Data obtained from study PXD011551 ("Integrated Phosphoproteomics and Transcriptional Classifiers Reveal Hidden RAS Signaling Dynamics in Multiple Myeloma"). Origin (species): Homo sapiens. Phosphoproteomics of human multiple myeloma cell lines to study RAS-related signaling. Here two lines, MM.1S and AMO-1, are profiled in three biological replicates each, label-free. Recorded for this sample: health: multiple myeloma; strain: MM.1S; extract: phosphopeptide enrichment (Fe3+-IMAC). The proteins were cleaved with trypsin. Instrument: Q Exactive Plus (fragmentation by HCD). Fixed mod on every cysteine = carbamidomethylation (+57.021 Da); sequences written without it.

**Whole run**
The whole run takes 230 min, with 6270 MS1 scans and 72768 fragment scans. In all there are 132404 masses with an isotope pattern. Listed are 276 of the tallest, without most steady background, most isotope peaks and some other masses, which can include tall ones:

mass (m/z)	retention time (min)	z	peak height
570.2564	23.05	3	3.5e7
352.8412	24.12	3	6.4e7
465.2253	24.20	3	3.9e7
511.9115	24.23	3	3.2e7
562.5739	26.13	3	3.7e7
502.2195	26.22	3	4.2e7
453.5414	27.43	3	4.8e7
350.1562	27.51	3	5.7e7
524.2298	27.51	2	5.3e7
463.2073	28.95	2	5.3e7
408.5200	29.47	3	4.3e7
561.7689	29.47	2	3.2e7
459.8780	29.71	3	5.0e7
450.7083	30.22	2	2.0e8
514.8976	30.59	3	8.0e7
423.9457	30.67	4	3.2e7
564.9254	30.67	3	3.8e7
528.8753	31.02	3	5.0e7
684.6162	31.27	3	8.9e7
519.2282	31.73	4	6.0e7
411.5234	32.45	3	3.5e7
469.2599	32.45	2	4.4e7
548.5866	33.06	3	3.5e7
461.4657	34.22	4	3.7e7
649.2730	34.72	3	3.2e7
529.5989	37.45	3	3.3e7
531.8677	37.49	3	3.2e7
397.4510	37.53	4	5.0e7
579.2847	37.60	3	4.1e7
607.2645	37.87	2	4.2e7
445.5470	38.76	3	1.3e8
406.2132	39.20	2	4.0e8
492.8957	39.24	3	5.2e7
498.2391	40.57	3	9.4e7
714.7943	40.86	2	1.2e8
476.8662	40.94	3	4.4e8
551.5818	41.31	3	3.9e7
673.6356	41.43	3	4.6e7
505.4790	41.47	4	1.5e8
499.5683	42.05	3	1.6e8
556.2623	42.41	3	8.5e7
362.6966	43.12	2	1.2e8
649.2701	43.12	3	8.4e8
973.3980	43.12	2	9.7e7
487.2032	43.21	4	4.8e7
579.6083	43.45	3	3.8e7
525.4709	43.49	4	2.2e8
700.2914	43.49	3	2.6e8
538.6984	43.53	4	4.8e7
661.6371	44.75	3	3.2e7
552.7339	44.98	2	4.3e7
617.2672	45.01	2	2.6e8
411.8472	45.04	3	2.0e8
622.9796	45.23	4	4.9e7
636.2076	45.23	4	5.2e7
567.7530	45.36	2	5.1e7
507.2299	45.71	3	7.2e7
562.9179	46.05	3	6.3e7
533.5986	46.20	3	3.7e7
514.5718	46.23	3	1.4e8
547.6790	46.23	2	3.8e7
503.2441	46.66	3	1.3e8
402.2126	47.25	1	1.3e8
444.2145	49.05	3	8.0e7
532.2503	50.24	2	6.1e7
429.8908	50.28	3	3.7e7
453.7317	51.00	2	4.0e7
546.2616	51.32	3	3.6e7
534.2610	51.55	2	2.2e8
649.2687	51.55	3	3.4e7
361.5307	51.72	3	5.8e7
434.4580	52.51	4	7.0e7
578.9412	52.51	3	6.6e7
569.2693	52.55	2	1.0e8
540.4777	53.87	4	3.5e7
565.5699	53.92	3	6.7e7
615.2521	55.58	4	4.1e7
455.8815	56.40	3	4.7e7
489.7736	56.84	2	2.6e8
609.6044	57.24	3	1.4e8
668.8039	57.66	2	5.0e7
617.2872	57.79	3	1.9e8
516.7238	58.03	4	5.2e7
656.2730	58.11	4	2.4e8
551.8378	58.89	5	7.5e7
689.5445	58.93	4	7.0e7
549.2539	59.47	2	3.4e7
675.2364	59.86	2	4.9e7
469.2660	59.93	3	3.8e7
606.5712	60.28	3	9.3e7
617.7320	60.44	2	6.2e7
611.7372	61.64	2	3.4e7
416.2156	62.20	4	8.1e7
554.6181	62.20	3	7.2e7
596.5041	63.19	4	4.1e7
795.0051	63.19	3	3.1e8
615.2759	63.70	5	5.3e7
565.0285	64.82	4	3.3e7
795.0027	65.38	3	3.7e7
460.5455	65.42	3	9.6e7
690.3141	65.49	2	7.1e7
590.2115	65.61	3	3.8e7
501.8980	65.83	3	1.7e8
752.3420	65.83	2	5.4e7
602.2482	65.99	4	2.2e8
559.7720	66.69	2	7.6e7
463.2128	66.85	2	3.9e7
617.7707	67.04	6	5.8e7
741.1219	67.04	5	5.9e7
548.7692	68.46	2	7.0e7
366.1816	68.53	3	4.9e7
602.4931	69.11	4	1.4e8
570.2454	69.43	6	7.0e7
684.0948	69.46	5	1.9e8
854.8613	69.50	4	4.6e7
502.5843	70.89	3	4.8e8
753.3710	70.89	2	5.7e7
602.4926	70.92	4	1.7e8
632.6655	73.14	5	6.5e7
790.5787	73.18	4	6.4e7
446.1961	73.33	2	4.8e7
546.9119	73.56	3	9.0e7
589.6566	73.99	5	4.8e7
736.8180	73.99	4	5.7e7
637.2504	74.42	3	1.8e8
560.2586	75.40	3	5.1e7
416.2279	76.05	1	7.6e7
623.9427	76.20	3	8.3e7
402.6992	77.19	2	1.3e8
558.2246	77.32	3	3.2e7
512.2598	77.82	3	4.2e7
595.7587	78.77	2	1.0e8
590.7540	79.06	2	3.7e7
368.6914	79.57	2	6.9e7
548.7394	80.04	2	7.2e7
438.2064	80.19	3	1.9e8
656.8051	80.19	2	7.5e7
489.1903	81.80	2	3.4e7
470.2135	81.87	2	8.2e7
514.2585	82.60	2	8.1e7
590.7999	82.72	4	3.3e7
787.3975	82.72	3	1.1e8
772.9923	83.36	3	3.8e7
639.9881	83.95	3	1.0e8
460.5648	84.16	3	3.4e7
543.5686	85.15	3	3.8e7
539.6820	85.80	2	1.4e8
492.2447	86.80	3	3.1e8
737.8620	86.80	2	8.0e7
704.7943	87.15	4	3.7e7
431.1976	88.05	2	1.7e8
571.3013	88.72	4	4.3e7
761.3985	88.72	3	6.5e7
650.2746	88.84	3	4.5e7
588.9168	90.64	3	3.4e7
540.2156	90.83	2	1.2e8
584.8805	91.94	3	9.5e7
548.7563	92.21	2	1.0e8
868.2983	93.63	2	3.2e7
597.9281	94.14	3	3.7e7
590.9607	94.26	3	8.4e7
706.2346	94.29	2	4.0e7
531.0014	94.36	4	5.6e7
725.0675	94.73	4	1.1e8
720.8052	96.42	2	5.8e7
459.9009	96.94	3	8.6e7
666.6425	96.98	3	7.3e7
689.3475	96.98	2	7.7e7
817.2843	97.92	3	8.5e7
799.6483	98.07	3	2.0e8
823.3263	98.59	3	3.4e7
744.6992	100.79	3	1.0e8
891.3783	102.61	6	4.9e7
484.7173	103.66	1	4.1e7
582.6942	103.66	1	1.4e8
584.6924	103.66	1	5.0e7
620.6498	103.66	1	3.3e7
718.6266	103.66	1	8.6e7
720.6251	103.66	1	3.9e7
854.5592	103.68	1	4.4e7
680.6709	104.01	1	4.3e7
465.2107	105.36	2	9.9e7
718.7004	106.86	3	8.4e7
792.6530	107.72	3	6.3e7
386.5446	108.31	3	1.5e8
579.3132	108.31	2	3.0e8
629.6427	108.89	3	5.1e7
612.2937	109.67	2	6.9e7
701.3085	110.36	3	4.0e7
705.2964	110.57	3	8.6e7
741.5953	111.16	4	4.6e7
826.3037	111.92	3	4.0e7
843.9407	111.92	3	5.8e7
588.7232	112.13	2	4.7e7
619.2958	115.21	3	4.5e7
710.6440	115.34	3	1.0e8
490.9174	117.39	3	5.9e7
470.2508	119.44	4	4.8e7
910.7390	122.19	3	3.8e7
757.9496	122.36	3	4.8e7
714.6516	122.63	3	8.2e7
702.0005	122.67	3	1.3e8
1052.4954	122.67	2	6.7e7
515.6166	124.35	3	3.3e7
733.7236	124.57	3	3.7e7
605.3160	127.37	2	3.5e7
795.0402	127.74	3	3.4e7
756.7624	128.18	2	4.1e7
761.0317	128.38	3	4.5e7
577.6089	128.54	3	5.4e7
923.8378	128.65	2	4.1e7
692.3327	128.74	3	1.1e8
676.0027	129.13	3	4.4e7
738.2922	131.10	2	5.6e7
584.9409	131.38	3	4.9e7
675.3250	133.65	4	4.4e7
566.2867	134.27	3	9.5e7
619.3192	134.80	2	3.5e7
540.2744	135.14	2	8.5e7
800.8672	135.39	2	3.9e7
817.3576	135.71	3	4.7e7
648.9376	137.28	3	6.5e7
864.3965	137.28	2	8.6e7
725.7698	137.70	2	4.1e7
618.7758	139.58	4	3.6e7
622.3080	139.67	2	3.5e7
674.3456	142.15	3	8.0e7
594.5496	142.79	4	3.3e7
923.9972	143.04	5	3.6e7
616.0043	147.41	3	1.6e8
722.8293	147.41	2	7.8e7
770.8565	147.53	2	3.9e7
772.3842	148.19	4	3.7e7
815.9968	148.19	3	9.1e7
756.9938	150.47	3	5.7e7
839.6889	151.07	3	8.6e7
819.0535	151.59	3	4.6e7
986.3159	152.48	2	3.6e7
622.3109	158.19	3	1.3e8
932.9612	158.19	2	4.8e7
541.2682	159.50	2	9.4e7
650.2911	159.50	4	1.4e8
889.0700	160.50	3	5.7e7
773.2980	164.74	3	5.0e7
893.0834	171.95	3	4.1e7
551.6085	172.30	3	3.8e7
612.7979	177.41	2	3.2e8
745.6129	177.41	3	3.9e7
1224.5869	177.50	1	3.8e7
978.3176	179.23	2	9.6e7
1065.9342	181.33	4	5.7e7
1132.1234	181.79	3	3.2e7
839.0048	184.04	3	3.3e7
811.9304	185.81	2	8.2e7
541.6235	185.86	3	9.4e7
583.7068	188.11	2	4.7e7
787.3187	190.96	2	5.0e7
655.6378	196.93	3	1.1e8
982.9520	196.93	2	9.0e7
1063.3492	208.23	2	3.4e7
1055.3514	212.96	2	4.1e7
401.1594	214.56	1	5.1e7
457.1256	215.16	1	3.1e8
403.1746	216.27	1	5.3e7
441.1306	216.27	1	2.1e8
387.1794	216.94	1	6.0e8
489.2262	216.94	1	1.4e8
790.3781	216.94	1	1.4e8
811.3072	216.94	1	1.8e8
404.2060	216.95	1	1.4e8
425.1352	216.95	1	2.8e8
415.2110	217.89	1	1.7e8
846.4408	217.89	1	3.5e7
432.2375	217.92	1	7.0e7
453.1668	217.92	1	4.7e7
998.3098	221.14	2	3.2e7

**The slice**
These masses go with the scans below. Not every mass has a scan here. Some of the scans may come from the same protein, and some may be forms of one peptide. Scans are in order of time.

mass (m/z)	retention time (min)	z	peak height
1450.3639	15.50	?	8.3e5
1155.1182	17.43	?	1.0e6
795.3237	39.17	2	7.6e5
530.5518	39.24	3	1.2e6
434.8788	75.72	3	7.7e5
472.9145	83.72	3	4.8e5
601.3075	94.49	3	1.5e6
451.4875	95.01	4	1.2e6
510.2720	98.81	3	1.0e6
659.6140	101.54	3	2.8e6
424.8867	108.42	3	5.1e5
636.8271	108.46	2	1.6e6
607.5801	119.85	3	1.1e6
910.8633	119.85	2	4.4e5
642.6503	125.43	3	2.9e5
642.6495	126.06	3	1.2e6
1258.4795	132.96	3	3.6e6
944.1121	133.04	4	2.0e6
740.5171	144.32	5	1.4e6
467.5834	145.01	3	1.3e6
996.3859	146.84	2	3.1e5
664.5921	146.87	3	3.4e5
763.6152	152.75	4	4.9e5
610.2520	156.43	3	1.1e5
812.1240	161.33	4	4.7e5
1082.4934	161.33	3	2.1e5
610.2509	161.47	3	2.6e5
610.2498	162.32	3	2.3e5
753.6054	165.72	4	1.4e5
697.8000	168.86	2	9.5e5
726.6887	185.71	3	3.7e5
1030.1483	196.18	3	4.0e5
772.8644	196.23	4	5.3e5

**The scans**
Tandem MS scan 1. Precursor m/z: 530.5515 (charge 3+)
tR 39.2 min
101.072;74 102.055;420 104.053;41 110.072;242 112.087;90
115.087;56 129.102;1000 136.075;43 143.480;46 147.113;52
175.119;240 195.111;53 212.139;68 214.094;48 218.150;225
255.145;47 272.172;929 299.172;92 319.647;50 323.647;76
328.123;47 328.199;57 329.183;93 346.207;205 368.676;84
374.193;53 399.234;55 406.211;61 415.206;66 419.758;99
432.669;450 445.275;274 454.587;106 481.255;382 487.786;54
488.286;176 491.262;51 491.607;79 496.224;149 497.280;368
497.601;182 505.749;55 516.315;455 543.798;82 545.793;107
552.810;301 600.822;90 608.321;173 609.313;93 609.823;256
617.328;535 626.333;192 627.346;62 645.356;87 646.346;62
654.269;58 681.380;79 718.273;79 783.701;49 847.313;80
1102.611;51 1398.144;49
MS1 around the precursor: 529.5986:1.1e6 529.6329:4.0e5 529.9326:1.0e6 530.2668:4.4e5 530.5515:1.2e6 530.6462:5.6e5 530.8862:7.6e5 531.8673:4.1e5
Ranked matches:
- KM[+15.9949]EES[+79.9663]DEEAVQAK - high
Annotation:
147.113 y1
218.150 y2
346.207 y3
445.275 y4
516.315 y5
645.356 y6
129.102 y1-H2O
328.199 y3-H2O
329.183 y3-NH3
627.346 y6-H2O
212.139 b2-CH4SO
718.273 b6-H3PO4
847.313 b7-H3PO4
101.072 immonium Q
102.055 immonium E
104.053 immonium M

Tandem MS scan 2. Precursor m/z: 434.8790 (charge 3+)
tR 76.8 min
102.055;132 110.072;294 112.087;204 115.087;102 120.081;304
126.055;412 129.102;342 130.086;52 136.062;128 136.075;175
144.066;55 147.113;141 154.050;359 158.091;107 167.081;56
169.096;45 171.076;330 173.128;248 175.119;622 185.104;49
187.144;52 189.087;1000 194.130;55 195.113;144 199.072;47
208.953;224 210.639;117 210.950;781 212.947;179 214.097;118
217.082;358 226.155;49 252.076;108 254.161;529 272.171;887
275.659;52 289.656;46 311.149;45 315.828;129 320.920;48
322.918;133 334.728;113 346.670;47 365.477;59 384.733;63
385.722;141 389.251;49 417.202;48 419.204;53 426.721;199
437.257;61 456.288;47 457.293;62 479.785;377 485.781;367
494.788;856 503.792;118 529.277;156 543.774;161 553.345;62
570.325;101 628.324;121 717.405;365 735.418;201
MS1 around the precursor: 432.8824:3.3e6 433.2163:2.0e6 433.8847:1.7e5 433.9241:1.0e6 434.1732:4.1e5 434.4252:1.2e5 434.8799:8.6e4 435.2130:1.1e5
Ranked matches:
- SEPRPPISS[+79.9663]PR - medium
- SEPRPPIS[+79.9663]SPR - very low
The fragments leave the site open.
Annotation for the first candidate:
175.119 y1
272.171 y2
417.202 y7 2+
543.774 y9 2+
217.082 b2
158.091 y1-NH3
254.161 y2-H2O
735.418 y7-H3PO4
494.788 y9-H3PO4 2+
199.072 b2-H2O
189.087 a2
102.055 immonium E
112.087 immonium R-NH3

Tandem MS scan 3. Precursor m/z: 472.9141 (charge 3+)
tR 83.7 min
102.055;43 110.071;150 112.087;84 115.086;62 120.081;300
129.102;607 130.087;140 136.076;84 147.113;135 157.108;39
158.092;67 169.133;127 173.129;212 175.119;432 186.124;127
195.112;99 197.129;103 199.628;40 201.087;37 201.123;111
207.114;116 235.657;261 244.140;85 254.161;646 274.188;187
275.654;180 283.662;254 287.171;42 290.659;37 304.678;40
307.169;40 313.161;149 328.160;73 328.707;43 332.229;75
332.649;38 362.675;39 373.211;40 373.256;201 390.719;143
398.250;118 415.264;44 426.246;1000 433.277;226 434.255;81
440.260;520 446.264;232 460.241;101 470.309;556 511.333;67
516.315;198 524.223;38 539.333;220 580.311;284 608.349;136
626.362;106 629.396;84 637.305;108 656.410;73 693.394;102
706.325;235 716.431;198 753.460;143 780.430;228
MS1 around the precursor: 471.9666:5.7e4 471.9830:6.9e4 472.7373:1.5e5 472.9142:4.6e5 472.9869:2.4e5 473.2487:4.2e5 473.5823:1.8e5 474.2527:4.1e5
Ranked matches:
- RSS[+79.9663]LLSLM[+15.9949]TGKK - fairly high
- RS[+79.9663]SLLSLM[+15.9949]TGKK - very low
The fragments leave the site open.
Annotation for the first candidate:
147.113 y1
332.229 y3
433.277 y4
580.311 y5
290.659 y5 2+
693.394 y6
780.430 y7
390.719 y7 2+
244.140 b2
524.223 b4
637.305 b5
362.675 b6 2+
129.102 y1-H2O
130.087 y1-NH3
415.264 y4-H2O
516.315 y5-CH4SO
629.396 y6-CH4SO
716.431 y7-CH4SO
313.161 b3-H3PO4
426.246 b4-H3PO4
539.333 b5-H3PO4
626.362 b6-H3PO4
706.325 b6-H2O
440.260 precursor-H3PO4 3+
287.171 int TGK
112.087 immonium R-NH3

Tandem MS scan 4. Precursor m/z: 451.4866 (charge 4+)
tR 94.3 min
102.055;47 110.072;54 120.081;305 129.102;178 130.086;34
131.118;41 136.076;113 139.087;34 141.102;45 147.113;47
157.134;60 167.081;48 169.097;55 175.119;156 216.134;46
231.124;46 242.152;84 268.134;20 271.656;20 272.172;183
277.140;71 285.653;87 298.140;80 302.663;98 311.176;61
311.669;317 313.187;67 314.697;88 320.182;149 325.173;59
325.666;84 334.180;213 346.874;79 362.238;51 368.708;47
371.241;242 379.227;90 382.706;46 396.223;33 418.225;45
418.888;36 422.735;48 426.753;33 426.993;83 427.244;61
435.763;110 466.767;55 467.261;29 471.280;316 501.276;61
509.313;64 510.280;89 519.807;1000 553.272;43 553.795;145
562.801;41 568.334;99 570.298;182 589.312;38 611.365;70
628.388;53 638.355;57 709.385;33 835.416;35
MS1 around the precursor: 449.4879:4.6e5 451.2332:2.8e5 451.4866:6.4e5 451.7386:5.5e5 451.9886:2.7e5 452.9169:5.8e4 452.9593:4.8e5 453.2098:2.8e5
Ranked matches:
- LQAITASSANLRHS[+79.9663]PR at M+1 - medium
- LQAITASS[+79.9663]ANLRHSPR at M+1 - very low
The fragments leave the site open.
Annotation for the first candidate:
175.119 y1
272.172 y2
242.152 b2
313.187 b3
466.767 y8-H3PO4 2+
510.280 y9-H3PO4 2+
553.795 y10-H3PO4 2+
589.312 y11-H3PO4 2+
509.313 b5-H2O
110.072 immonium H

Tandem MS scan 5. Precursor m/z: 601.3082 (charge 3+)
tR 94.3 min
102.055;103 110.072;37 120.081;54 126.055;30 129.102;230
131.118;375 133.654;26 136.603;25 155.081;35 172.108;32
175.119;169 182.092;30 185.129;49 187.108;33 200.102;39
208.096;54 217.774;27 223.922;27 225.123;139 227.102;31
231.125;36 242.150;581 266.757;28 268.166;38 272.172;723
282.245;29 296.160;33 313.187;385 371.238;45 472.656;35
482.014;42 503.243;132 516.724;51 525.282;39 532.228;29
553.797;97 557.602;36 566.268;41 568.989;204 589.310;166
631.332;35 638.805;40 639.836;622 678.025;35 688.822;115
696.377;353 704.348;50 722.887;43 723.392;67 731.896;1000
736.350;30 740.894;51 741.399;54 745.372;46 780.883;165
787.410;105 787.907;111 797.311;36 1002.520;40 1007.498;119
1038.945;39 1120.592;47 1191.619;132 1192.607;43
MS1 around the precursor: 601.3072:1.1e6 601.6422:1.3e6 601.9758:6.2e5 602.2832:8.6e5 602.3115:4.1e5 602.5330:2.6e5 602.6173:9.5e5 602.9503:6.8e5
Ranked matches:
- LQAITASSANLRHS[+79.9663]PR - medium
- LQAITAS[+79.9663]SANLRHSPR - very low
The fragments leave the site open.
Annotation for the first candidate:
175.119 y1
272.172 y2
688.822 y12 2+
745.372 y13 2+
780.883 y14 2+
242.150 b2
313.187 b3
553.797 y10-H3PO4 2+
589.310 y11-H3PO4 2+
639.836 y12-H3PO4 2+
696.377 y13-H3PO4 2+
736.350 y13-H2O 2+
731.896 y14-H3PO4 2+
225.123 b2-NH3
296.160 b3-NH3
172.108 int QA-CO
185.129 int AI
200.102 int QA
110.072 immonium H

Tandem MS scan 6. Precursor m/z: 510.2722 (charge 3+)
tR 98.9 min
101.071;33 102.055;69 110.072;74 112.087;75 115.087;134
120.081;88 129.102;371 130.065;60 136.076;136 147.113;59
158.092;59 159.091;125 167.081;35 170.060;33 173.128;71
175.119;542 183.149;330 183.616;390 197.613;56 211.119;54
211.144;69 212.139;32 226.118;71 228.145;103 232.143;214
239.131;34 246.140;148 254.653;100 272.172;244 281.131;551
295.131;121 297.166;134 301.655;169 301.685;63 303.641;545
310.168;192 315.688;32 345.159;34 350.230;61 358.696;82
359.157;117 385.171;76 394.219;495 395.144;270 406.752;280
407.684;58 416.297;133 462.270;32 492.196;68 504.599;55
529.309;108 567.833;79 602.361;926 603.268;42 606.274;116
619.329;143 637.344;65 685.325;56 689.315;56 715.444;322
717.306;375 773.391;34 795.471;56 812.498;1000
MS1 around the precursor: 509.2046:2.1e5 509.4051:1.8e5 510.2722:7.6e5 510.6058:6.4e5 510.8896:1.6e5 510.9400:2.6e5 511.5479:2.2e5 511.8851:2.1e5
Ranked matches:
- ARS[+79.9663]PPQPLGELKR - high
Annotation:
175.119 y1
416.297 y3
602.361 y5
301.685 y5 2+
715.444 y6
812.498 y7
406.752 y7 2+
567.833 y10 2+
228.145 b2
395.144 b3
492.196 b4
295.131 b5 2+
717.306 b6
359.157 b6 2+
407.684 b7 2+
158.092 y1-NH3
795.471 y7-NH3
462.270 y8-NH3 2+
211.119 b2-NH3
297.166 b3-H3PO4
394.219 b4-H3PO4
197.613 b4-H3PO4 2+
246.140 b5-H3PO4 2+
619.329 b6-H3PO4
310.168 b6-H3PO4 2+
358.696 b7-H3PO4 2+
689.315 a6
504.599 precursor-NH3 3+
183.149 int PL-CO
211.144 int PL
226.118 int PQ
101.071 immonium Q
102.055 immonium E
112.087 immonium R-NH3

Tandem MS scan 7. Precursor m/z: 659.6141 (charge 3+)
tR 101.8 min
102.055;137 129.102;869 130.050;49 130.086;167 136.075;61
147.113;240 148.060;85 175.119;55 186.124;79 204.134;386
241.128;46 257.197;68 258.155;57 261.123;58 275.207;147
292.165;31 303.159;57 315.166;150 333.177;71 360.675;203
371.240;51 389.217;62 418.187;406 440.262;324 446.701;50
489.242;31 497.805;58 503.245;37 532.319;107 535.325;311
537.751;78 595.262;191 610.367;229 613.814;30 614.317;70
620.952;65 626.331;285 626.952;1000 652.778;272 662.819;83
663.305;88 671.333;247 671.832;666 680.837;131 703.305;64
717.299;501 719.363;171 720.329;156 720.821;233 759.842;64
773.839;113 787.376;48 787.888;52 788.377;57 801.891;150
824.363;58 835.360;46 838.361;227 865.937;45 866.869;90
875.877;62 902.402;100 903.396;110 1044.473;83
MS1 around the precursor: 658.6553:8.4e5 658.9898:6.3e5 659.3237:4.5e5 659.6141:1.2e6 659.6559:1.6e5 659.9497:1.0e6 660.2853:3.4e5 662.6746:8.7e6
Ranked matches:
- RRYEDDGIS[+79.9663]DDEIEGK - high
Annotation:
147.113 y1
204.134 y2
333.177 y3
303.159 b4 2+
720.329 b5
360.675 b5 2+
835.360 b6
418.187 b6 2+
446.701 b7 2+
503.245 b8 2+
129.102 y1-H2O
130.086 y1-NH3
186.124 y2-H2O
315.166 y3-H2O
1044.473 y10-H3PO4
703.305 b5-NH3
537.751 b9-H3PO4 2+
595.262 b10-H3PO4 2+
652.778 b11-H3PO4 2+
717.299 b12-H3PO4 2+
773.839 b13-H3PO4 2+
838.361 b14-H3PO4 2+
866.869 b15-H3PO4 2+
626.952 precursor-H3PO4 3+
102.055 immonium E
136.075 immonium Y

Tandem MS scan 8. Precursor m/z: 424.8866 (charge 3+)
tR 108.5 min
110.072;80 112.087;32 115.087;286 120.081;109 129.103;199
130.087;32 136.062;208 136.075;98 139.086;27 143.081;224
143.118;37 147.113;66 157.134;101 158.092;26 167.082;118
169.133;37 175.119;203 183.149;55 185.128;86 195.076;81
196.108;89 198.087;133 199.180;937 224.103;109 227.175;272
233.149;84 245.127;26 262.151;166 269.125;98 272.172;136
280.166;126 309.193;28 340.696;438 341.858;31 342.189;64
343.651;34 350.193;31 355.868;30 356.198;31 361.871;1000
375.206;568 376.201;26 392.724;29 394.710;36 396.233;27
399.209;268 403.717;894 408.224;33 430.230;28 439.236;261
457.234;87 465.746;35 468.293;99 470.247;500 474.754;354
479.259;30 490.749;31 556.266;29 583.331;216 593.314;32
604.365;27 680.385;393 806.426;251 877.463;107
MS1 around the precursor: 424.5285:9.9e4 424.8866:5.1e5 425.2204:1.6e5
Ranked matches:
- LLAAGS[+79.9663]PLAHSR - high
Annotation:
175.119 y1
262.151 y2
399.209 y3
470.247 y4
583.331 y5
680.385 y6
340.696 y6 2+
227.175 b2
158.092 y1-NH3
245.127 y2-NH3
375.206 y7-H3PO4 2+
806.426 y8-H3PO4
403.717 y8-H3PO4 2+
877.463 y9-H3PO4
439.236 y9-H3PO4 2+
474.754 y10-H3PO4 2+
199.180 a2
115.087 int AA-CO
143.081 int AA
157.134 int LA-CO
185.128 int LA
110.072 immonium H
112.087 immonium R-NH3

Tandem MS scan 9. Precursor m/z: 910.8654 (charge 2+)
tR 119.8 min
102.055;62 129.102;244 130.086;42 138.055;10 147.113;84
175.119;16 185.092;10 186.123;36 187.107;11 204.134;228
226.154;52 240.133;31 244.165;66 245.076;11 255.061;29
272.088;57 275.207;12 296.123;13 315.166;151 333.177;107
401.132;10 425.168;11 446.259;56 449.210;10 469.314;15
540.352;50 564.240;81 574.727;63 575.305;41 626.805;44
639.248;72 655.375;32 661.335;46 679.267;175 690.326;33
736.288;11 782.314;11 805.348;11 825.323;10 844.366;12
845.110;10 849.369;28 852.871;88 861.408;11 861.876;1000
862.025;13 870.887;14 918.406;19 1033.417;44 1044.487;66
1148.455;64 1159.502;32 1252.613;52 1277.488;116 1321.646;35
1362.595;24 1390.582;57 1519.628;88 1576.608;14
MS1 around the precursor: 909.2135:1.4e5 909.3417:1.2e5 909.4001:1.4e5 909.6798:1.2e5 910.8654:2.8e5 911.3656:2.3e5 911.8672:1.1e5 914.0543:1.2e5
Compared with scan 7, this peptide measures about 156.10 Da lighter. Shared peaks include scan 7's y1, y2 and y3. Moved by the same mass: that scan's b6 to 679.267 (b5 here).
Ranked matches:
- RYEDDGIS[+79.9663]DDEIEGK - high
Annotation:
147.113 y1
204.134 y2
333.177 y3
446.259 y4
575.305 y5
690.326 y6
805.348 y7
449.210 b3
564.240 b4
679.267 b5
736.288 b6
849.369 b7
129.102 y1-H2O
130.086 y1-NH3
186.123 y2-H2O
187.107 y2-NH3
315.166 y3-H2O
1044.487 y10-H3PO4
1159.502 y11-H3PO4
918.406 b8-H3PO4
1033.417 b9-H3PO4
1148.455 b10-H3PO4
574.727 b10-H3PO4 2+
1277.488 b11-H3PO4
639.248 b11-H3PO4 2+
1390.582 b12-H3PO4
1519.628 b13-H3PO4
861.876 precursor-H3PO4 2+
245.076 int ED
102.055 immonium E

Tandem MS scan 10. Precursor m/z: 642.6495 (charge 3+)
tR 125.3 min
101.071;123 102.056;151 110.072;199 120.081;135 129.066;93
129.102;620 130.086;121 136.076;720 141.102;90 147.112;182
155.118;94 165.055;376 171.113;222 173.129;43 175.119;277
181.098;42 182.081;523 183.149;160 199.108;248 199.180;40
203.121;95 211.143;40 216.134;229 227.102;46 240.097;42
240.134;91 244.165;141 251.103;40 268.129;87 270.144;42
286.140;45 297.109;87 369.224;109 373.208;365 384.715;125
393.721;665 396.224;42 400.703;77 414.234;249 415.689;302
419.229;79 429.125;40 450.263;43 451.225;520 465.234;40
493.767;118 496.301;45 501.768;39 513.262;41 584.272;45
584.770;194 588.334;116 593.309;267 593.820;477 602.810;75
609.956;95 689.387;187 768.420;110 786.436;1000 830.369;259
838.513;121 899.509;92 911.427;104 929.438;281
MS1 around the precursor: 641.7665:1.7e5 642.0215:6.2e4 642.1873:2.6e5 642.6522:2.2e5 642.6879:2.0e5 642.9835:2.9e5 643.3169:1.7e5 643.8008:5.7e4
Ranked matches:
- TPLS[+79.9663]QSM[+15.9949]SVLPTSKPEK - very low
- TPLSQSM[+15.9949]S[+79.9663]VLPTSKPEK - very low
- T[+79.9663]PLSQSM[+15.9949]SVLPTSKPEK - very low
- TPLSQS[+79.9663]M[+15.9949]SVLPTSKPEK - very low
The fragments leave the site open.
Annotation for the first candidate:
147.112 y1
373.208 y3
588.334 y5
689.387 y6
786.436 y7
393.721 y7 2+
899.509 y8
450.263 y8 2+
199.108 b2
129.102 y1-H2O
130.086 y1-NH3
768.420 y7-H2O
384.715 y7-H2O 2+
181.098 b2-H2O
830.369 b8-H3PO4
929.438 b9-H3PO4
171.113 a2
268.129 int PTS-H2O
286.140 int PTS
414.234 int PTSK
101.071 immonium Q
102.056 immonium E

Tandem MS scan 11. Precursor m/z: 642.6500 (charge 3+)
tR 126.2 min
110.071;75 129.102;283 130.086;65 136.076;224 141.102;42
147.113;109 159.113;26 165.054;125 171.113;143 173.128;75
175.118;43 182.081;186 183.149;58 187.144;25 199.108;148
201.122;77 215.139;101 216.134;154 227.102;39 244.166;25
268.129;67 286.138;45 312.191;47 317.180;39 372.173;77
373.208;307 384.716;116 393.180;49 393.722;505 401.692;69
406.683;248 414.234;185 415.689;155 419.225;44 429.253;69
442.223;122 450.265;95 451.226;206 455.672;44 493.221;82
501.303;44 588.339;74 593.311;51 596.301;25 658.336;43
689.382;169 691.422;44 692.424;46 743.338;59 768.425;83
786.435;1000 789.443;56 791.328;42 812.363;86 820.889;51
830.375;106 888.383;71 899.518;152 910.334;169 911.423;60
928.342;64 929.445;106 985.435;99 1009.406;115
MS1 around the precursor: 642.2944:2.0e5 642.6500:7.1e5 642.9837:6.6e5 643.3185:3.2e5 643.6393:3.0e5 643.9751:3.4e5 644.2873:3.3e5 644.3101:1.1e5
Ranked matches:
- TPLSQS[+79.9663]M[+15.9949]SVLPTSKPEK - low
- TPLS[+79.9663]QSM[+15.9949]SVLPTSKPEK - very low
- TPLSQSM[+15.9949]S[+79.9663]VLPTSKPEK - very low
The fragments leave the site open.
Annotation for the first candidate:
147.113 y1
373.208 y3
501.303 y4
588.339 y5
689.382 y6
786.435 y7
393.722 y7 2+
899.518 y8
450.265 y8 2+
199.108 b2
312.191 b3
928.342 b8
129.102 y1-H2O
130.086 y1-NH3
768.425 y7-H2O
384.716 y7-H2O 2+
596.301 b6-H3PO4
743.338 b7-H3PO4
830.375 b8-H3PO4
910.334 b8-H2O
929.445 b9-H3PO4
1009.406 b9-H2O
171.113 a2
173.128 int LS-CO
201.122 int LS
216.134 int SK
227.102 int PE
268.129 int PTS-H2O
286.138 int PTS
317.180 int TSK
414.234 int PTSK

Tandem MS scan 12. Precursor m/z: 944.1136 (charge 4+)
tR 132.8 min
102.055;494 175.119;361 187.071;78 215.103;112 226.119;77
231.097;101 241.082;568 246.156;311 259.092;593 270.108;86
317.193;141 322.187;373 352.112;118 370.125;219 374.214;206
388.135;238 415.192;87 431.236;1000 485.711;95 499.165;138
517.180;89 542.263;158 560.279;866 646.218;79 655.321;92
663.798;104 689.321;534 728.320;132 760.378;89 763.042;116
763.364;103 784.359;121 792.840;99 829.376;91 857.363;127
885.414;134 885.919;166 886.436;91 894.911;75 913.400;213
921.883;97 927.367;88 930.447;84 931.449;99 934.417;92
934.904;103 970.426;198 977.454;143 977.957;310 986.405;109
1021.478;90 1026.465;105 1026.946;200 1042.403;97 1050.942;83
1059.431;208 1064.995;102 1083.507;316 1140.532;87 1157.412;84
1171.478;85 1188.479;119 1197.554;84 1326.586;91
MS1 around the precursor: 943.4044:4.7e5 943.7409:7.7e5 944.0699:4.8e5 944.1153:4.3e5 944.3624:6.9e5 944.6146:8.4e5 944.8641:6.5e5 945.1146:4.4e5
Ranked matches:
- TPQRGDEEGLGGEEEEEEEEEEEDDS[+79.9663]AEEGGAAR - high
Annotation:
175.119 y1
246.156 y2
317.193 y3
374.214 y4
431.236 y5
560.279 y6
689.321 y7
1157.412 y11
655.321 b6
784.359 b7
913.400 b8
970.426 b9
485.711 b9 2+
1083.507 b10
1140.532 b11
1197.554 b12
1326.586 b13
663.798 b13 2+
728.320 b14 2+
792.840 b15 2+
857.363 b16 2+
921.883 b17 2+
986.405 b18 2+
829.376 y9-H3PO4
415.192 y9-H3PO4 2+
1059.431 y11-H3PO4
1188.479 y12-H3PO4
187.071 int EG
226.119 int PQ
231.097 int EE-CO
241.082 int EE-H2O
259.092 int EE
370.125 int EEE-H2O
388.135 int EEE
517.180 int EEEE
102.055 immonium E

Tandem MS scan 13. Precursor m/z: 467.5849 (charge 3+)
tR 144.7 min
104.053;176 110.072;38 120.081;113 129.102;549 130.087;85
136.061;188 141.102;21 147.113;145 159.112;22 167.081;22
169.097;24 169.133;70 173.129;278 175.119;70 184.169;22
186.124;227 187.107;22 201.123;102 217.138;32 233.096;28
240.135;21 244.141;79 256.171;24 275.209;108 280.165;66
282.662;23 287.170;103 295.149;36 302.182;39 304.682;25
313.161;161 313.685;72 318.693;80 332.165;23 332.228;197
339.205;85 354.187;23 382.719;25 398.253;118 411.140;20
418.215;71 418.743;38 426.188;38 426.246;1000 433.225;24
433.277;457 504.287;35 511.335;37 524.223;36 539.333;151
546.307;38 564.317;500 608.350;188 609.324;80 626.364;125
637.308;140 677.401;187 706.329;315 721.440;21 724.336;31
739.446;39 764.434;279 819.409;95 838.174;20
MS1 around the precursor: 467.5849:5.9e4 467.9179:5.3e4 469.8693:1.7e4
Compared with scan 3, the neutral mass is about 15.99 Da lighter. Shared peaks include that scan's b2, b4, b5, y1, y3 and y4. Moved by the same mass, divided by the ion's charge: that scan's y5 to 564.317, y5 2+ to 282.662, y6 to 677.401, y7 to 764.434, y7 2+ to 382.719.
Ranked matches:
- RSS[+79.9663]LLSLMTGKK - fairly high
- RS[+79.9663]SLLSLMTGKK - very low
The fragments leave the site open.
Annotation for the first candidate:
147.113 y1
275.209 y2
332.228 y3
433.277 y4
564.317 y5
282.662 y5 2+
677.401 y6
339.205 y6 2+
764.434 y7
382.719 y7 2+
244.141 b2
411.140 b3
524.223 b4
637.308 b5
724.336 b6
129.102 y1-H2O
130.087 y1-NH3
546.307 y5-H2O
313.161 b3-H3PO4
426.246 b4-H3PO4
539.333 b5-H3PO4
626.364 b6-H3PO4
706.329 b6-H2O
313.685 b6-H3PO4 2+
739.446 b7-H3PO4
819.409 b7-H2O
173.129 int LS-CO
186.124 int GK
201.123 int LS
233.096 int MT
287.170 int TGK
332.165 int SLM
418.215 int MTGK
104.053 immonium M

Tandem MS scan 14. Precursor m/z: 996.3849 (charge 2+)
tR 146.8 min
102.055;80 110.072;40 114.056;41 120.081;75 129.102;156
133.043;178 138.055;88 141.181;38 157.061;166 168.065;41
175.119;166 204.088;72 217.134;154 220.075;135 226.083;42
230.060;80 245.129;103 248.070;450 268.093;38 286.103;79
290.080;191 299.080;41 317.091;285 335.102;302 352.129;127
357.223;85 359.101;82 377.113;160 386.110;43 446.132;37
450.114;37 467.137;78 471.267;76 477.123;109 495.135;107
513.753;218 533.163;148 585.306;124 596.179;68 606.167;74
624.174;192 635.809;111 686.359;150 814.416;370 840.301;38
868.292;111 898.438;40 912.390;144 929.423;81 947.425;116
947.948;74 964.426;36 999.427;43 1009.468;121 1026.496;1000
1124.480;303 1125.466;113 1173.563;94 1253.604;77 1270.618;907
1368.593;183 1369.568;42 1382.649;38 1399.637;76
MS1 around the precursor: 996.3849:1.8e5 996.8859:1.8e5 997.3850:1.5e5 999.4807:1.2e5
Ranked matches:
- CSSCEPFPDGATNNLS[+79.9663]R - high
Annotation:
175.119 y1
912.390 y8
1124.480 y10
1368.593 y12
248.070 b2
335.102 b3
495.135 b4
624.174 b5
868.292 b7
357.223 y3-H3PO4
471.267 y4-H3PO4
585.306 y5-H3PO4
686.359 y6-H3PO4
814.416 y8-H3PO4
1026.496 y10-H3PO4
513.753 y10-H3PO4 2+
1173.563 y11-H3PO4
1270.618 y12-H3PO4
635.809 y12-H3PO4 2+
230.060 b2-H2O
317.091 b3-H2O
477.123 b4-H2O
606.167 b5-H2O
133.043 a1
220.075 a2
467.137 a4
596.179 a5
840.301 a7
217.134 int PF-CO
245.129 int PF
290.080 int CE
359.101 int SCE-H2O
377.113 int SCE
102.055 immonium E
120.081 immonium F

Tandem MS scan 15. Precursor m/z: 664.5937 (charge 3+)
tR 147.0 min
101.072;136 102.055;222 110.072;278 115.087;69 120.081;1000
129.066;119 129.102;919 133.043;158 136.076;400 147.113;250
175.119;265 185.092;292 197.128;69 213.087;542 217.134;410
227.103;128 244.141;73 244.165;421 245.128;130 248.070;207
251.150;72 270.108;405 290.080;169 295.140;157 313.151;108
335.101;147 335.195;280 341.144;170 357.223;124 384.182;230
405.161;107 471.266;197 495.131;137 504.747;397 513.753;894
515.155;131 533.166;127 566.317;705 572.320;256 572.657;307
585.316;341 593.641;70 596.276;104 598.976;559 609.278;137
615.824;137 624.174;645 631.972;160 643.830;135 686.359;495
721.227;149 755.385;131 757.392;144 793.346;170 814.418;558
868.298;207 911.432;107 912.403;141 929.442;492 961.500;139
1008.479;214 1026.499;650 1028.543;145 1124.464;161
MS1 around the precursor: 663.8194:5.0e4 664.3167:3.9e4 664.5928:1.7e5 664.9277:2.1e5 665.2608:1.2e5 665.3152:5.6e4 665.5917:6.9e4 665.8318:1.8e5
The same neutral mass as scan 14, in a different charge state and at about the same time. Shared peaks include that scan's b2, b3, b4, b5, b7, y1 and y10.
Ranked matches:
- CSSCEPFPDGATNNLS[+79.9663]R - high
Annotation:
175.119 y1
1124.464 y10
248.070 b2
335.101 b3
495.131 b4
624.174 b5
721.227 b6
868.298 b7
244.141 y2-H3PO4
357.223 y3-H3PO4
471.266 y4-H3PO4
585.316 y5-H3PO4
686.359 y6-H3PO4
757.392 y7-H3PO4
814.418 y8-H3PO4
929.442 y9-H3PO4
1026.499 y10-H3PO4
513.753 y10-H3PO4 2+
133.043 a1
101.072 int GA-CO
129.066 int GA
185.092 int PD-CO
213.087 int PD
217.134 int PF-CO
227.103 int EP
245.128 int PF
270.108 int PDG
290.080 int CE
341.144 int PDGA
102.055 immonium E
120.081 immonium F

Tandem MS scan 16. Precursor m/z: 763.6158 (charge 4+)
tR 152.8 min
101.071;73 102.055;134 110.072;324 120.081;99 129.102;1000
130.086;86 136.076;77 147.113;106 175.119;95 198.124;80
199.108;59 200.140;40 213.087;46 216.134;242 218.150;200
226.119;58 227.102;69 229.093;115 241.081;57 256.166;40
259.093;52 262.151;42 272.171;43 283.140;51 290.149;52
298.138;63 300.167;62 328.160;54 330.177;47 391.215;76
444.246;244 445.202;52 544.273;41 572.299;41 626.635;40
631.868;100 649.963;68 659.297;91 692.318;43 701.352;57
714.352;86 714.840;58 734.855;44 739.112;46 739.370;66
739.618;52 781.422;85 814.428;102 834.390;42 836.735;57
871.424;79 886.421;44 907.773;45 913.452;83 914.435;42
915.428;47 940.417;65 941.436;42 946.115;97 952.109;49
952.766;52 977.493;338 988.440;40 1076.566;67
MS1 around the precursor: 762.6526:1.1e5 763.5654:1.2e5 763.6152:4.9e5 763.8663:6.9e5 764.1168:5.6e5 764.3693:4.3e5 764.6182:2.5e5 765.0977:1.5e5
Ranked matches:
- SKNDVLS[+79.9663]RSNVCINGNHVYLEQPEAK - low
- SKNDVLSRS[+79.9663]NVCINGNHVYLEQPEAK - low
The fragments leave the site open.
Annotation for the first candidate:
147.113 y1
218.150 y2
444.246 y4
572.299 y5
701.352 y6
814.428 y7
977.493 y8
1076.566 y9
886.421 y15 2+
836.735 y21 3+
946.115 y24 3+
216.134 b2
330.177 b3
445.202 b4
544.273 b5
834.390 b14 2+
988.440 b17 2+
659.297 b17 3+
692.318 b18 3+
129.102 y1-H2O
130.086 y1-NH3
200.140 y2-H2O
198.124 b2-H2O
199.108 b2-NH3
739.112 precursor-H3PO4 4+
226.119 int QP
227.102 int PE
298.138 int PEA
101.071 immonium Q
102.055 immonium E
110.072 immonium H
136.076 immonium Y

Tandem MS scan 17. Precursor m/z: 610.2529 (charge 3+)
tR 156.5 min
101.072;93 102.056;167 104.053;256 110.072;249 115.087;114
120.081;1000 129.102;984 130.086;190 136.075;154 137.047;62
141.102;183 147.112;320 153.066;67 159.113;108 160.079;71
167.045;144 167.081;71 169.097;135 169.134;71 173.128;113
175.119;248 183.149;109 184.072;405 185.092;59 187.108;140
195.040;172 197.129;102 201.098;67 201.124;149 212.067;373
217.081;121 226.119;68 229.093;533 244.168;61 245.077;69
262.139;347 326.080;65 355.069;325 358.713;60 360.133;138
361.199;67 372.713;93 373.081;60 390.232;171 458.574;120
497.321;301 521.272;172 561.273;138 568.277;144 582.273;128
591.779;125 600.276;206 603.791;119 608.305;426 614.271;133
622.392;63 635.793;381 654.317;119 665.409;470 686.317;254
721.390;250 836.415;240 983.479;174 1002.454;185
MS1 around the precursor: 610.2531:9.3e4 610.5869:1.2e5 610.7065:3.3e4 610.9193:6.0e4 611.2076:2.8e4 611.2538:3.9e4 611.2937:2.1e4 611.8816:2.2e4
Ranked matches:
- NNMTAS[+79.9663]M[+15.9949]FDLSMKDK - fairly high
Annotation:
147.112 y1
262.139 y2
390.232 y3
521.272 y4
608.305 y5
721.390 y6
361.199 y6 2+
836.415 y7
983.479 y8
229.093 b2
360.133 b3
129.102 y1-H2O
130.086 y1-NH3
187.108 y3-NH3 2+
600.276 y10-H3PO4 2+
635.793 y11-H3PO4 2+
686.317 y12-H3PO4 2+
212.067 b2-NH3
201.098 a2
173.128 int LS-CO
201.124 int LS
104.053 immonium M
120.081 immonium F

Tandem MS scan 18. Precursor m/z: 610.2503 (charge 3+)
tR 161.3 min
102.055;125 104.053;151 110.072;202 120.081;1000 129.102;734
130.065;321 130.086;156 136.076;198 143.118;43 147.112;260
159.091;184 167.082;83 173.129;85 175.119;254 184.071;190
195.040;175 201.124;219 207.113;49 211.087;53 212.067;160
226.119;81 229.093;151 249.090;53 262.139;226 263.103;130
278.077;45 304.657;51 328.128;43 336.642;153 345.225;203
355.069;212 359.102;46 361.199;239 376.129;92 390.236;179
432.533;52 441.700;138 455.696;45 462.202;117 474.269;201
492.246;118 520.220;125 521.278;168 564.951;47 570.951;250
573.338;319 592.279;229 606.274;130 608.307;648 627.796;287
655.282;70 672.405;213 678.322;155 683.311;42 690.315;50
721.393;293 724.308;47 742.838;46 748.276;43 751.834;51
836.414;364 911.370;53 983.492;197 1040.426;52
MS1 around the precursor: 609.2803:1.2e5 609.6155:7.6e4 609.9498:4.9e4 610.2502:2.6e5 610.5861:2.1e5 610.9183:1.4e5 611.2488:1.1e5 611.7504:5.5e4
The same precursor as scan 17, but 5 min later. A modification may sit on another residue here, which would move the fragments between the two sites. Recurring here: scan 17's y2, y3, y4, y5, y6, y6 2+, y7 and y8.
Ranked matches:
- NNM[+15.9949]TAS[+79.9663]MFDLSMKDK - high
Annotation:
147.112 y1
262.139 y2
390.236 y3
521.278 y4
608.307 y5
304.657 y5 2+
721.393 y6
361.199 y6 2+
836.414 y7
983.492 y8
492.246 y8 2+
229.093 b2
376.129 b3
129.102 y1-H2O
130.086 y1-NH3
592.279 y10-H3PO4 2+
627.796 y11-H3PO4 2+
678.322 y12-H3PO4 2+
751.834 y13-H3PO4 2+
211.087 b2-H2O
212.067 b2-NH3
359.102 b3-NH3
748.276 b7-H3PO4
173.129 int LS-CO
201.124 int LS
249.090 int M[+15.9949]T
263.103 int FD
462.202 int SMKD
104.053 immonium M
120.081 immonium F

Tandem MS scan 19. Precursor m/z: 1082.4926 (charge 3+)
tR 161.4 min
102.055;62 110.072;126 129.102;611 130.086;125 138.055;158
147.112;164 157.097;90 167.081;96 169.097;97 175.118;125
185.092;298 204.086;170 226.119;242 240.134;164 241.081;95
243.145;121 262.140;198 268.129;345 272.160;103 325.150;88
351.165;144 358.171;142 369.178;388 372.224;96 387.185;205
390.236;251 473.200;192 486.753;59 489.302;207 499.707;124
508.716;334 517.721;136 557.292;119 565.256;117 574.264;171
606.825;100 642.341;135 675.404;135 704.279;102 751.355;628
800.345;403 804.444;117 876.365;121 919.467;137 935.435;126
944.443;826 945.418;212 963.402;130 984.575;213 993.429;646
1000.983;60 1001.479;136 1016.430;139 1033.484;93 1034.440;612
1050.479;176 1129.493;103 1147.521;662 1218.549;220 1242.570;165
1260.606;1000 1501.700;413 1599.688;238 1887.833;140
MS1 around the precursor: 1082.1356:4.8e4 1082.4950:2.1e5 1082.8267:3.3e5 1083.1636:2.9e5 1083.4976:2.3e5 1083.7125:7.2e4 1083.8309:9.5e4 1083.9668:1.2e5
Ranked matches:
- NKDSGSDTASAIIPSTTPSVDS[+79.9663]DDESVVKDK - fairly high
- NKDSGSDTASAIIPSTTPS[+79.9663]VDSDDESVVKDK - very low
The fragments leave the site open.
Annotation for the first candidate:
147.112 y1
262.140 y2
390.236 y3
489.302 y4
675.404 y6
804.444 y7
919.467 y8
1599.688 y14
800.345 y14 2+
993.429 y18 2+
243.145 b2
358.171 b3
704.279 b7
876.365 b9
963.402 b10
1034.440 b11
517.721 b11 2+
1147.521 b12
574.264 b12 2+
1260.606 b13
129.102 y1-H2O
130.086 y1-NH3
372.224 y3-H2O
1218.549 y11-H3PO4
1501.700 y14-H3PO4
751.355 y14-H3PO4 2+
944.443 y18-H3PO4 2+
1000.983 y19-H3PO4 2+
226.119 b2-NH3
473.200 b10-H2O 2+
1016.430 b11-H2O
508.716 b11-H2O 2+
565.256 b12-H2O 2+
157.097 int PS-CO
167.081 int PS-H2O
185.092 int PS
272.160 int SAI
387.185 int PSTT
102.055 immonium E
1001.479 y19-H3PO4 2+ isotope

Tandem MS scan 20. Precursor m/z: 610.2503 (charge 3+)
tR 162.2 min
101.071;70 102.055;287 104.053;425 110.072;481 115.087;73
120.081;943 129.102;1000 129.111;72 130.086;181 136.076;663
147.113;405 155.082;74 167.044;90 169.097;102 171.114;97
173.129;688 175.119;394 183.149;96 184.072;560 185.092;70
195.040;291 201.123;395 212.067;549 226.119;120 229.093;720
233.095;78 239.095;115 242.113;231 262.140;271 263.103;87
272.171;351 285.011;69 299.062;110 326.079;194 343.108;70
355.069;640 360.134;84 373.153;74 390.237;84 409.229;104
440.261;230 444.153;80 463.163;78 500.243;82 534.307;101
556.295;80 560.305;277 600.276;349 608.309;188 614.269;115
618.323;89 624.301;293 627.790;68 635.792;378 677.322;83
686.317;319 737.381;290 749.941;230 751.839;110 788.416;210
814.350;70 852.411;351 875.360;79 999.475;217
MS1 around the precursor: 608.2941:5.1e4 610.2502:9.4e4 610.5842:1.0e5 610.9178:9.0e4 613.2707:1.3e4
Same precursor as scan 18. A modification may sit on another residue here, which would move the fragments between the two sites. The peaks in common include that scan's b2, y1, y2 and y3.
Ranked matches:
- NNMTAS[+79.9663]MFDLSM[+15.9949]KDK - high
Annotation:
147.113 y1
262.140 y2
390.237 y3
624.301 y5
737.381 y6
852.411 y7
999.475 y8
500.243 y8 2+
229.093 b2
360.134 b3
129.102 y1-H2O
130.086 y1-NH3
560.305 y5-CH4SO
788.416 y7-CH4SO
600.276 y10-H3PO4 2+
635.792 y11-H3PO4 2+
686.317 y12-H3PO4 2+
751.839 y13-H3PO4 2+
212.067 b2-NH3
343.108 b3-NH3
444.153 b4-NH3
104.053 immonium M
120.081 immonium F

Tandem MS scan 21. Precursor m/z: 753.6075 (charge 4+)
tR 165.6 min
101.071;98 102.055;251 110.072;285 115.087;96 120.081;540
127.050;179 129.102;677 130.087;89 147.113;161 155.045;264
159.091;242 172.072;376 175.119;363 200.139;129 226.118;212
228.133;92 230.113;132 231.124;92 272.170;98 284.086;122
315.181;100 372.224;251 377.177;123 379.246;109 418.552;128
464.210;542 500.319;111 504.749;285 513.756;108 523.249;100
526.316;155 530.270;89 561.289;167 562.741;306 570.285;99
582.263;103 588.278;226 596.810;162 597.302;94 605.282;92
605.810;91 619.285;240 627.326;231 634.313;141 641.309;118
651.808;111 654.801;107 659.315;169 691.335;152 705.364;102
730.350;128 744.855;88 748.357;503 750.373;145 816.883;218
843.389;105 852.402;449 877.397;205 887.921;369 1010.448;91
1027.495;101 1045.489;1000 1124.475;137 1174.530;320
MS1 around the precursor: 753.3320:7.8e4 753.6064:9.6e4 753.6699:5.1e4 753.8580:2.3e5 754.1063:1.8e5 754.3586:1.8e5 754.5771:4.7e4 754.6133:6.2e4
Ranked matches:
- KHLFS[+79.9663]STENLAAGSWKEPAEGGGLSSDR - low
- KHLFSS[+79.9663]TENLAAGSWKEPAEGGGLSSDR - very low
- KHLFSST[+79.9663]ENLAAGSWKEPAEGGGLSSDR - very low
The fragments leave the site open.
Annotation for the first candidate:
175.119 y1
377.177 y3
464.210 y4
634.313 y6
691.335 y7
748.357 y8
877.397 y9
1045.489 y11
523.249 y11 2+
1174.530 y12
744.855 y14 2+
816.883 y16 2+
852.402 y17 2+
887.921 y18 2+
379.246 b3
526.316 b4
1124.475 b9
562.741 b9 2+
619.285 b10 2+
654.801 b11 2+
730.350 y8-H2O
843.389 y17-H2O 2+
513.756 b9-H3PO4 2+
605.810 b11-H3PO4 2+
172.072 int GGG
200.139 int NL-CO
228.133 int NL
315.181 int WK
102.055 immonium E
110.072 immonium H
120.081 immonium F
159.091 immonium W

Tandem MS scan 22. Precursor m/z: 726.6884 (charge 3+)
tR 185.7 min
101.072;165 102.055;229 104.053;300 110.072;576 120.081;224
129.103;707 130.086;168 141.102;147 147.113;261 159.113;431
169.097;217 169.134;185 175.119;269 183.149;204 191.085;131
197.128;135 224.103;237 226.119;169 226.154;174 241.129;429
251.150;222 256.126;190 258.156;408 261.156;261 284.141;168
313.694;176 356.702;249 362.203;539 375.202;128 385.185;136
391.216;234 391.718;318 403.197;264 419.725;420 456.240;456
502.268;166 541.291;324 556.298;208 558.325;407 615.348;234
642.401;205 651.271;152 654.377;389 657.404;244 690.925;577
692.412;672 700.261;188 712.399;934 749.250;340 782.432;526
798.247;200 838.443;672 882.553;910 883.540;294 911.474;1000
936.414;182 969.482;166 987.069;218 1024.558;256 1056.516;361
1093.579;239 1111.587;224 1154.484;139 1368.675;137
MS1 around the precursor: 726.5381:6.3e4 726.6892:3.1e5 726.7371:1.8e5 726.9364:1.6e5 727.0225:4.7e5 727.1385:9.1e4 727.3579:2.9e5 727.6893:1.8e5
Ranked matches:
- TRPWLQELSMGS[+79.9663]PGPVTNK - high
Annotation:
147.113 y1
261.156 y2
362.203 y3
558.325 y5
615.348 y6
712.399 y7
356.702 y7 2+
936.414 y9
1154.484 y11
258.156 b2
541.291 b4
654.377 b5
782.432 b6
391.718 b6 2+
911.474 b7
456.240 b7 2+
1024.558 b8
1111.587 b9
556.298 b9 2+
129.103 y1-H2O
130.086 y1-NH3
391.216 y8-H3PO4 2+
838.443 y9-H3PO4
419.725 y9-H3PO4 2+
969.482 y10-H3PO4
1056.516 y11-H3PO4
241.129 b2-NH3
1093.579 b9-H2O
1368.675 b12-H3PO4
169.134 int PV-CO
197.128 int PV
284.141 int PW
101.072 immonium Q
102.055 immonium E
104.053 immonium M

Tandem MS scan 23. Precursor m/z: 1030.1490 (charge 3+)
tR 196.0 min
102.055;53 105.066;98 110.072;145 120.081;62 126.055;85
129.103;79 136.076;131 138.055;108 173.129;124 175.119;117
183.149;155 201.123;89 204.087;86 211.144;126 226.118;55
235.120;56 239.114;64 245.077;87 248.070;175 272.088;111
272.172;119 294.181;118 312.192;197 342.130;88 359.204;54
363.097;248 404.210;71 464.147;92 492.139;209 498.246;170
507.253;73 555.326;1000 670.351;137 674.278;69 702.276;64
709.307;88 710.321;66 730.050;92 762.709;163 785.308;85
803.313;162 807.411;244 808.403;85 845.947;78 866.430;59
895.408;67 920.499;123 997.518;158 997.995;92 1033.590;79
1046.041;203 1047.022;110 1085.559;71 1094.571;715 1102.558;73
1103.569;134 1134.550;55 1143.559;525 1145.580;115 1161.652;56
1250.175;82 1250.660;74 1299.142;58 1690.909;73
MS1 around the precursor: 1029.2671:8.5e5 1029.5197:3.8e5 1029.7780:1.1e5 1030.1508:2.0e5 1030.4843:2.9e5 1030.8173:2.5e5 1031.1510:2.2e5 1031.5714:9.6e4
Ranked matches:
- SCDEPLTPPPHS[+79.9663]PTSMLQLIHDPVSPR - fairly high
Annotation:
175.119 y1
272.172 y2
359.204 y3
555.326 y5
670.351 y6
807.411 y7
404.210 y7 2+
920.499 y8
1690.909 y15
845.947 y15 2+
1143.559 y20 2+
1299.142 y23 2+
248.070 b2
363.097 b3
492.139 b4
702.276 b6
997.518 y18-H3PO4 2+
1046.041 y19-H3PO4 2+
1094.571 y20-H3PO4 2+
1134.550 y20-H2O 2+
1250.175 y23-H3PO4 2+
785.308 b7-H2O
464.147 a4
674.278 a6
183.149 int PL-CO
211.144 int PL
235.120 int PH
245.077 int DE
294.181 int PLT-H2O
312.192 int PLT
342.130 int DEP
102.055 immonium E
110.072 immonium H

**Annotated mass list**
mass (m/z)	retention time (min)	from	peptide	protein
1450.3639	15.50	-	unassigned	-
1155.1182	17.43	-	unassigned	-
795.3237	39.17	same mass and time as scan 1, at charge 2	KM[+15.9949]EES[+79.9663]DEEAVQAK	KDM2A
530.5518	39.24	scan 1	KM[+15.9949]EES[+79.9663]DEEAVQAK	KDM2A
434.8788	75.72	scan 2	SEPRPPISS[+79.9663]PR (site uncertain)	RAB11FIP1
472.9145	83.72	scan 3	RSS[+79.9663]LLSLM[+15.9949]TGKK (site uncertain)	RAB11FIP1
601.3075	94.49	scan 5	LQAITASSANLRHS[+79.9663]PR (site uncertain)	KDM2A
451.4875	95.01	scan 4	LQAITASSANLRHS[+79.9663]PR at M+1 (site uncertain)	KDM2A
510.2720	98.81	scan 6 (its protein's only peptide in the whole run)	ARS[+79.9663]PPQPLGELKR	MISP3 (rests on one peptide)
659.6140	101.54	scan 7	RRYEDDGIS[+79.9663]DDEIEGK	KDM2A
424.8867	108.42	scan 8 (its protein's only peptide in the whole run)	LLAAGS[+79.9663]PLAHSR	ZDHHC14 (rests on one peptide)
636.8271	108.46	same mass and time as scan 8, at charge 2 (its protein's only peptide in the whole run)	LLAAGS[+79.9663]PLAHSR	ZDHHC14 (rests on one peptide)
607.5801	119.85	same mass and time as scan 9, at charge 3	RYEDDGIS[+79.9663]DDEIEGK	KDM2A
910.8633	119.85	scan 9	RYEDDGIS[+79.9663]DDEIEGK	KDM2A
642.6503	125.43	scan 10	TPLS[+79.9663]QSM[+15.9949]SVLPTSKPEK (site uncertain)	RAB11FIP1
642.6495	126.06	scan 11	TPLSQS[+79.9663]M[+15.9949]SVLPTSKPEK (site uncertain)	RAB11FIP1
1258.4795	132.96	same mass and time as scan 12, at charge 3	TPQRGDEEGLGGEEEEEEEEEEEDDS[+79.9663]AEEGGAAR	KDM2A
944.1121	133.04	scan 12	TPQRGDEEGLGGEEEEEEEEEEEDDS[+79.9663]AEEGGAAR	KDM2A
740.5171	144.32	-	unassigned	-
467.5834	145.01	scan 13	RSS[+79.9663]LLSLMTGKK (site uncertain)	RAB11FIP1
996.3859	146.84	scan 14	CSSCEPFPDGATNNLS[+79.9663]R	BCL10
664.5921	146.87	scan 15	CSSCEPFPDGATNNLS[+79.9663]R	BCL10
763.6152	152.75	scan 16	SKNDVLS[+79.9663]RSNVCINGNHVYLEQPEAK (site uncertain)	RAB11FIP1
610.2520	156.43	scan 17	NNMTAS[+79.9663]M[+15.9949]FDLSMKDK	RAB11FIP1 (or a close relative)
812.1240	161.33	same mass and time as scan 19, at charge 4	NKDSGSDTASAIIPSTTPSVDS[+79.9663]DDESVVKDK (site uncertain)	RAB11FIP1
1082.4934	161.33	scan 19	NKDSGSDTASAIIPSTTPSVDS[+79.9663]DDESVVKDK (site uncertain)	RAB11FIP1
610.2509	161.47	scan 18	NNM[+15.9949]TAS[+79.9663]MFDLSMKDK	RAB11FIP1 (or a close relative)
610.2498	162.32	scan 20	NNMTAS[+79.9663]MFDLSM[+15.9949]KDK	RAB11FIP1 (or a close relative)
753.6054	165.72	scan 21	KHLFS[+79.9663]STENLAAGSWKEPAEGGGLSSDR (site uncertain)	RAB11FIP1
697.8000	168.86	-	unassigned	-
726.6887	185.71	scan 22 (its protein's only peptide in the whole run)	TRPWLQELSMGS[+79.9663]PGPVTNK	TEPSIN (rests on one peptide)
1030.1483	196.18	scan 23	SCDEPLTPPPHS[+79.9663]PTSMLQLIHDPVSPR	KDM2A
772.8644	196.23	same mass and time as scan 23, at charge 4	SCDEPLTPPPHS[+79.9663]PTSMLQLIHDPVSPR	KDM2A

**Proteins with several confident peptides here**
- Scans 1, 4, 5, 7, 9, 12 and 23: 6 peptides of Lysine-specific demethylase 2A (KDM2A, Q9Y2K7). These scans cover residues 20-35, 688-700, 707-733, 819-834 and 844-877 of its 1162 residues.
- Scans 2, 3, 10, 11, 13, 16, 17, 18, 19, 20 and 21: 7 peptides of Rab11 family-interacting protein 1 (RAB11FIP1, Q6WKZ4). These scans cover residues 151-165, 181-211, 229-245, 307-332, 352-379, 433-444 and 521-531 of its 1283 residues. 1 of the peptides could also come from a close relative.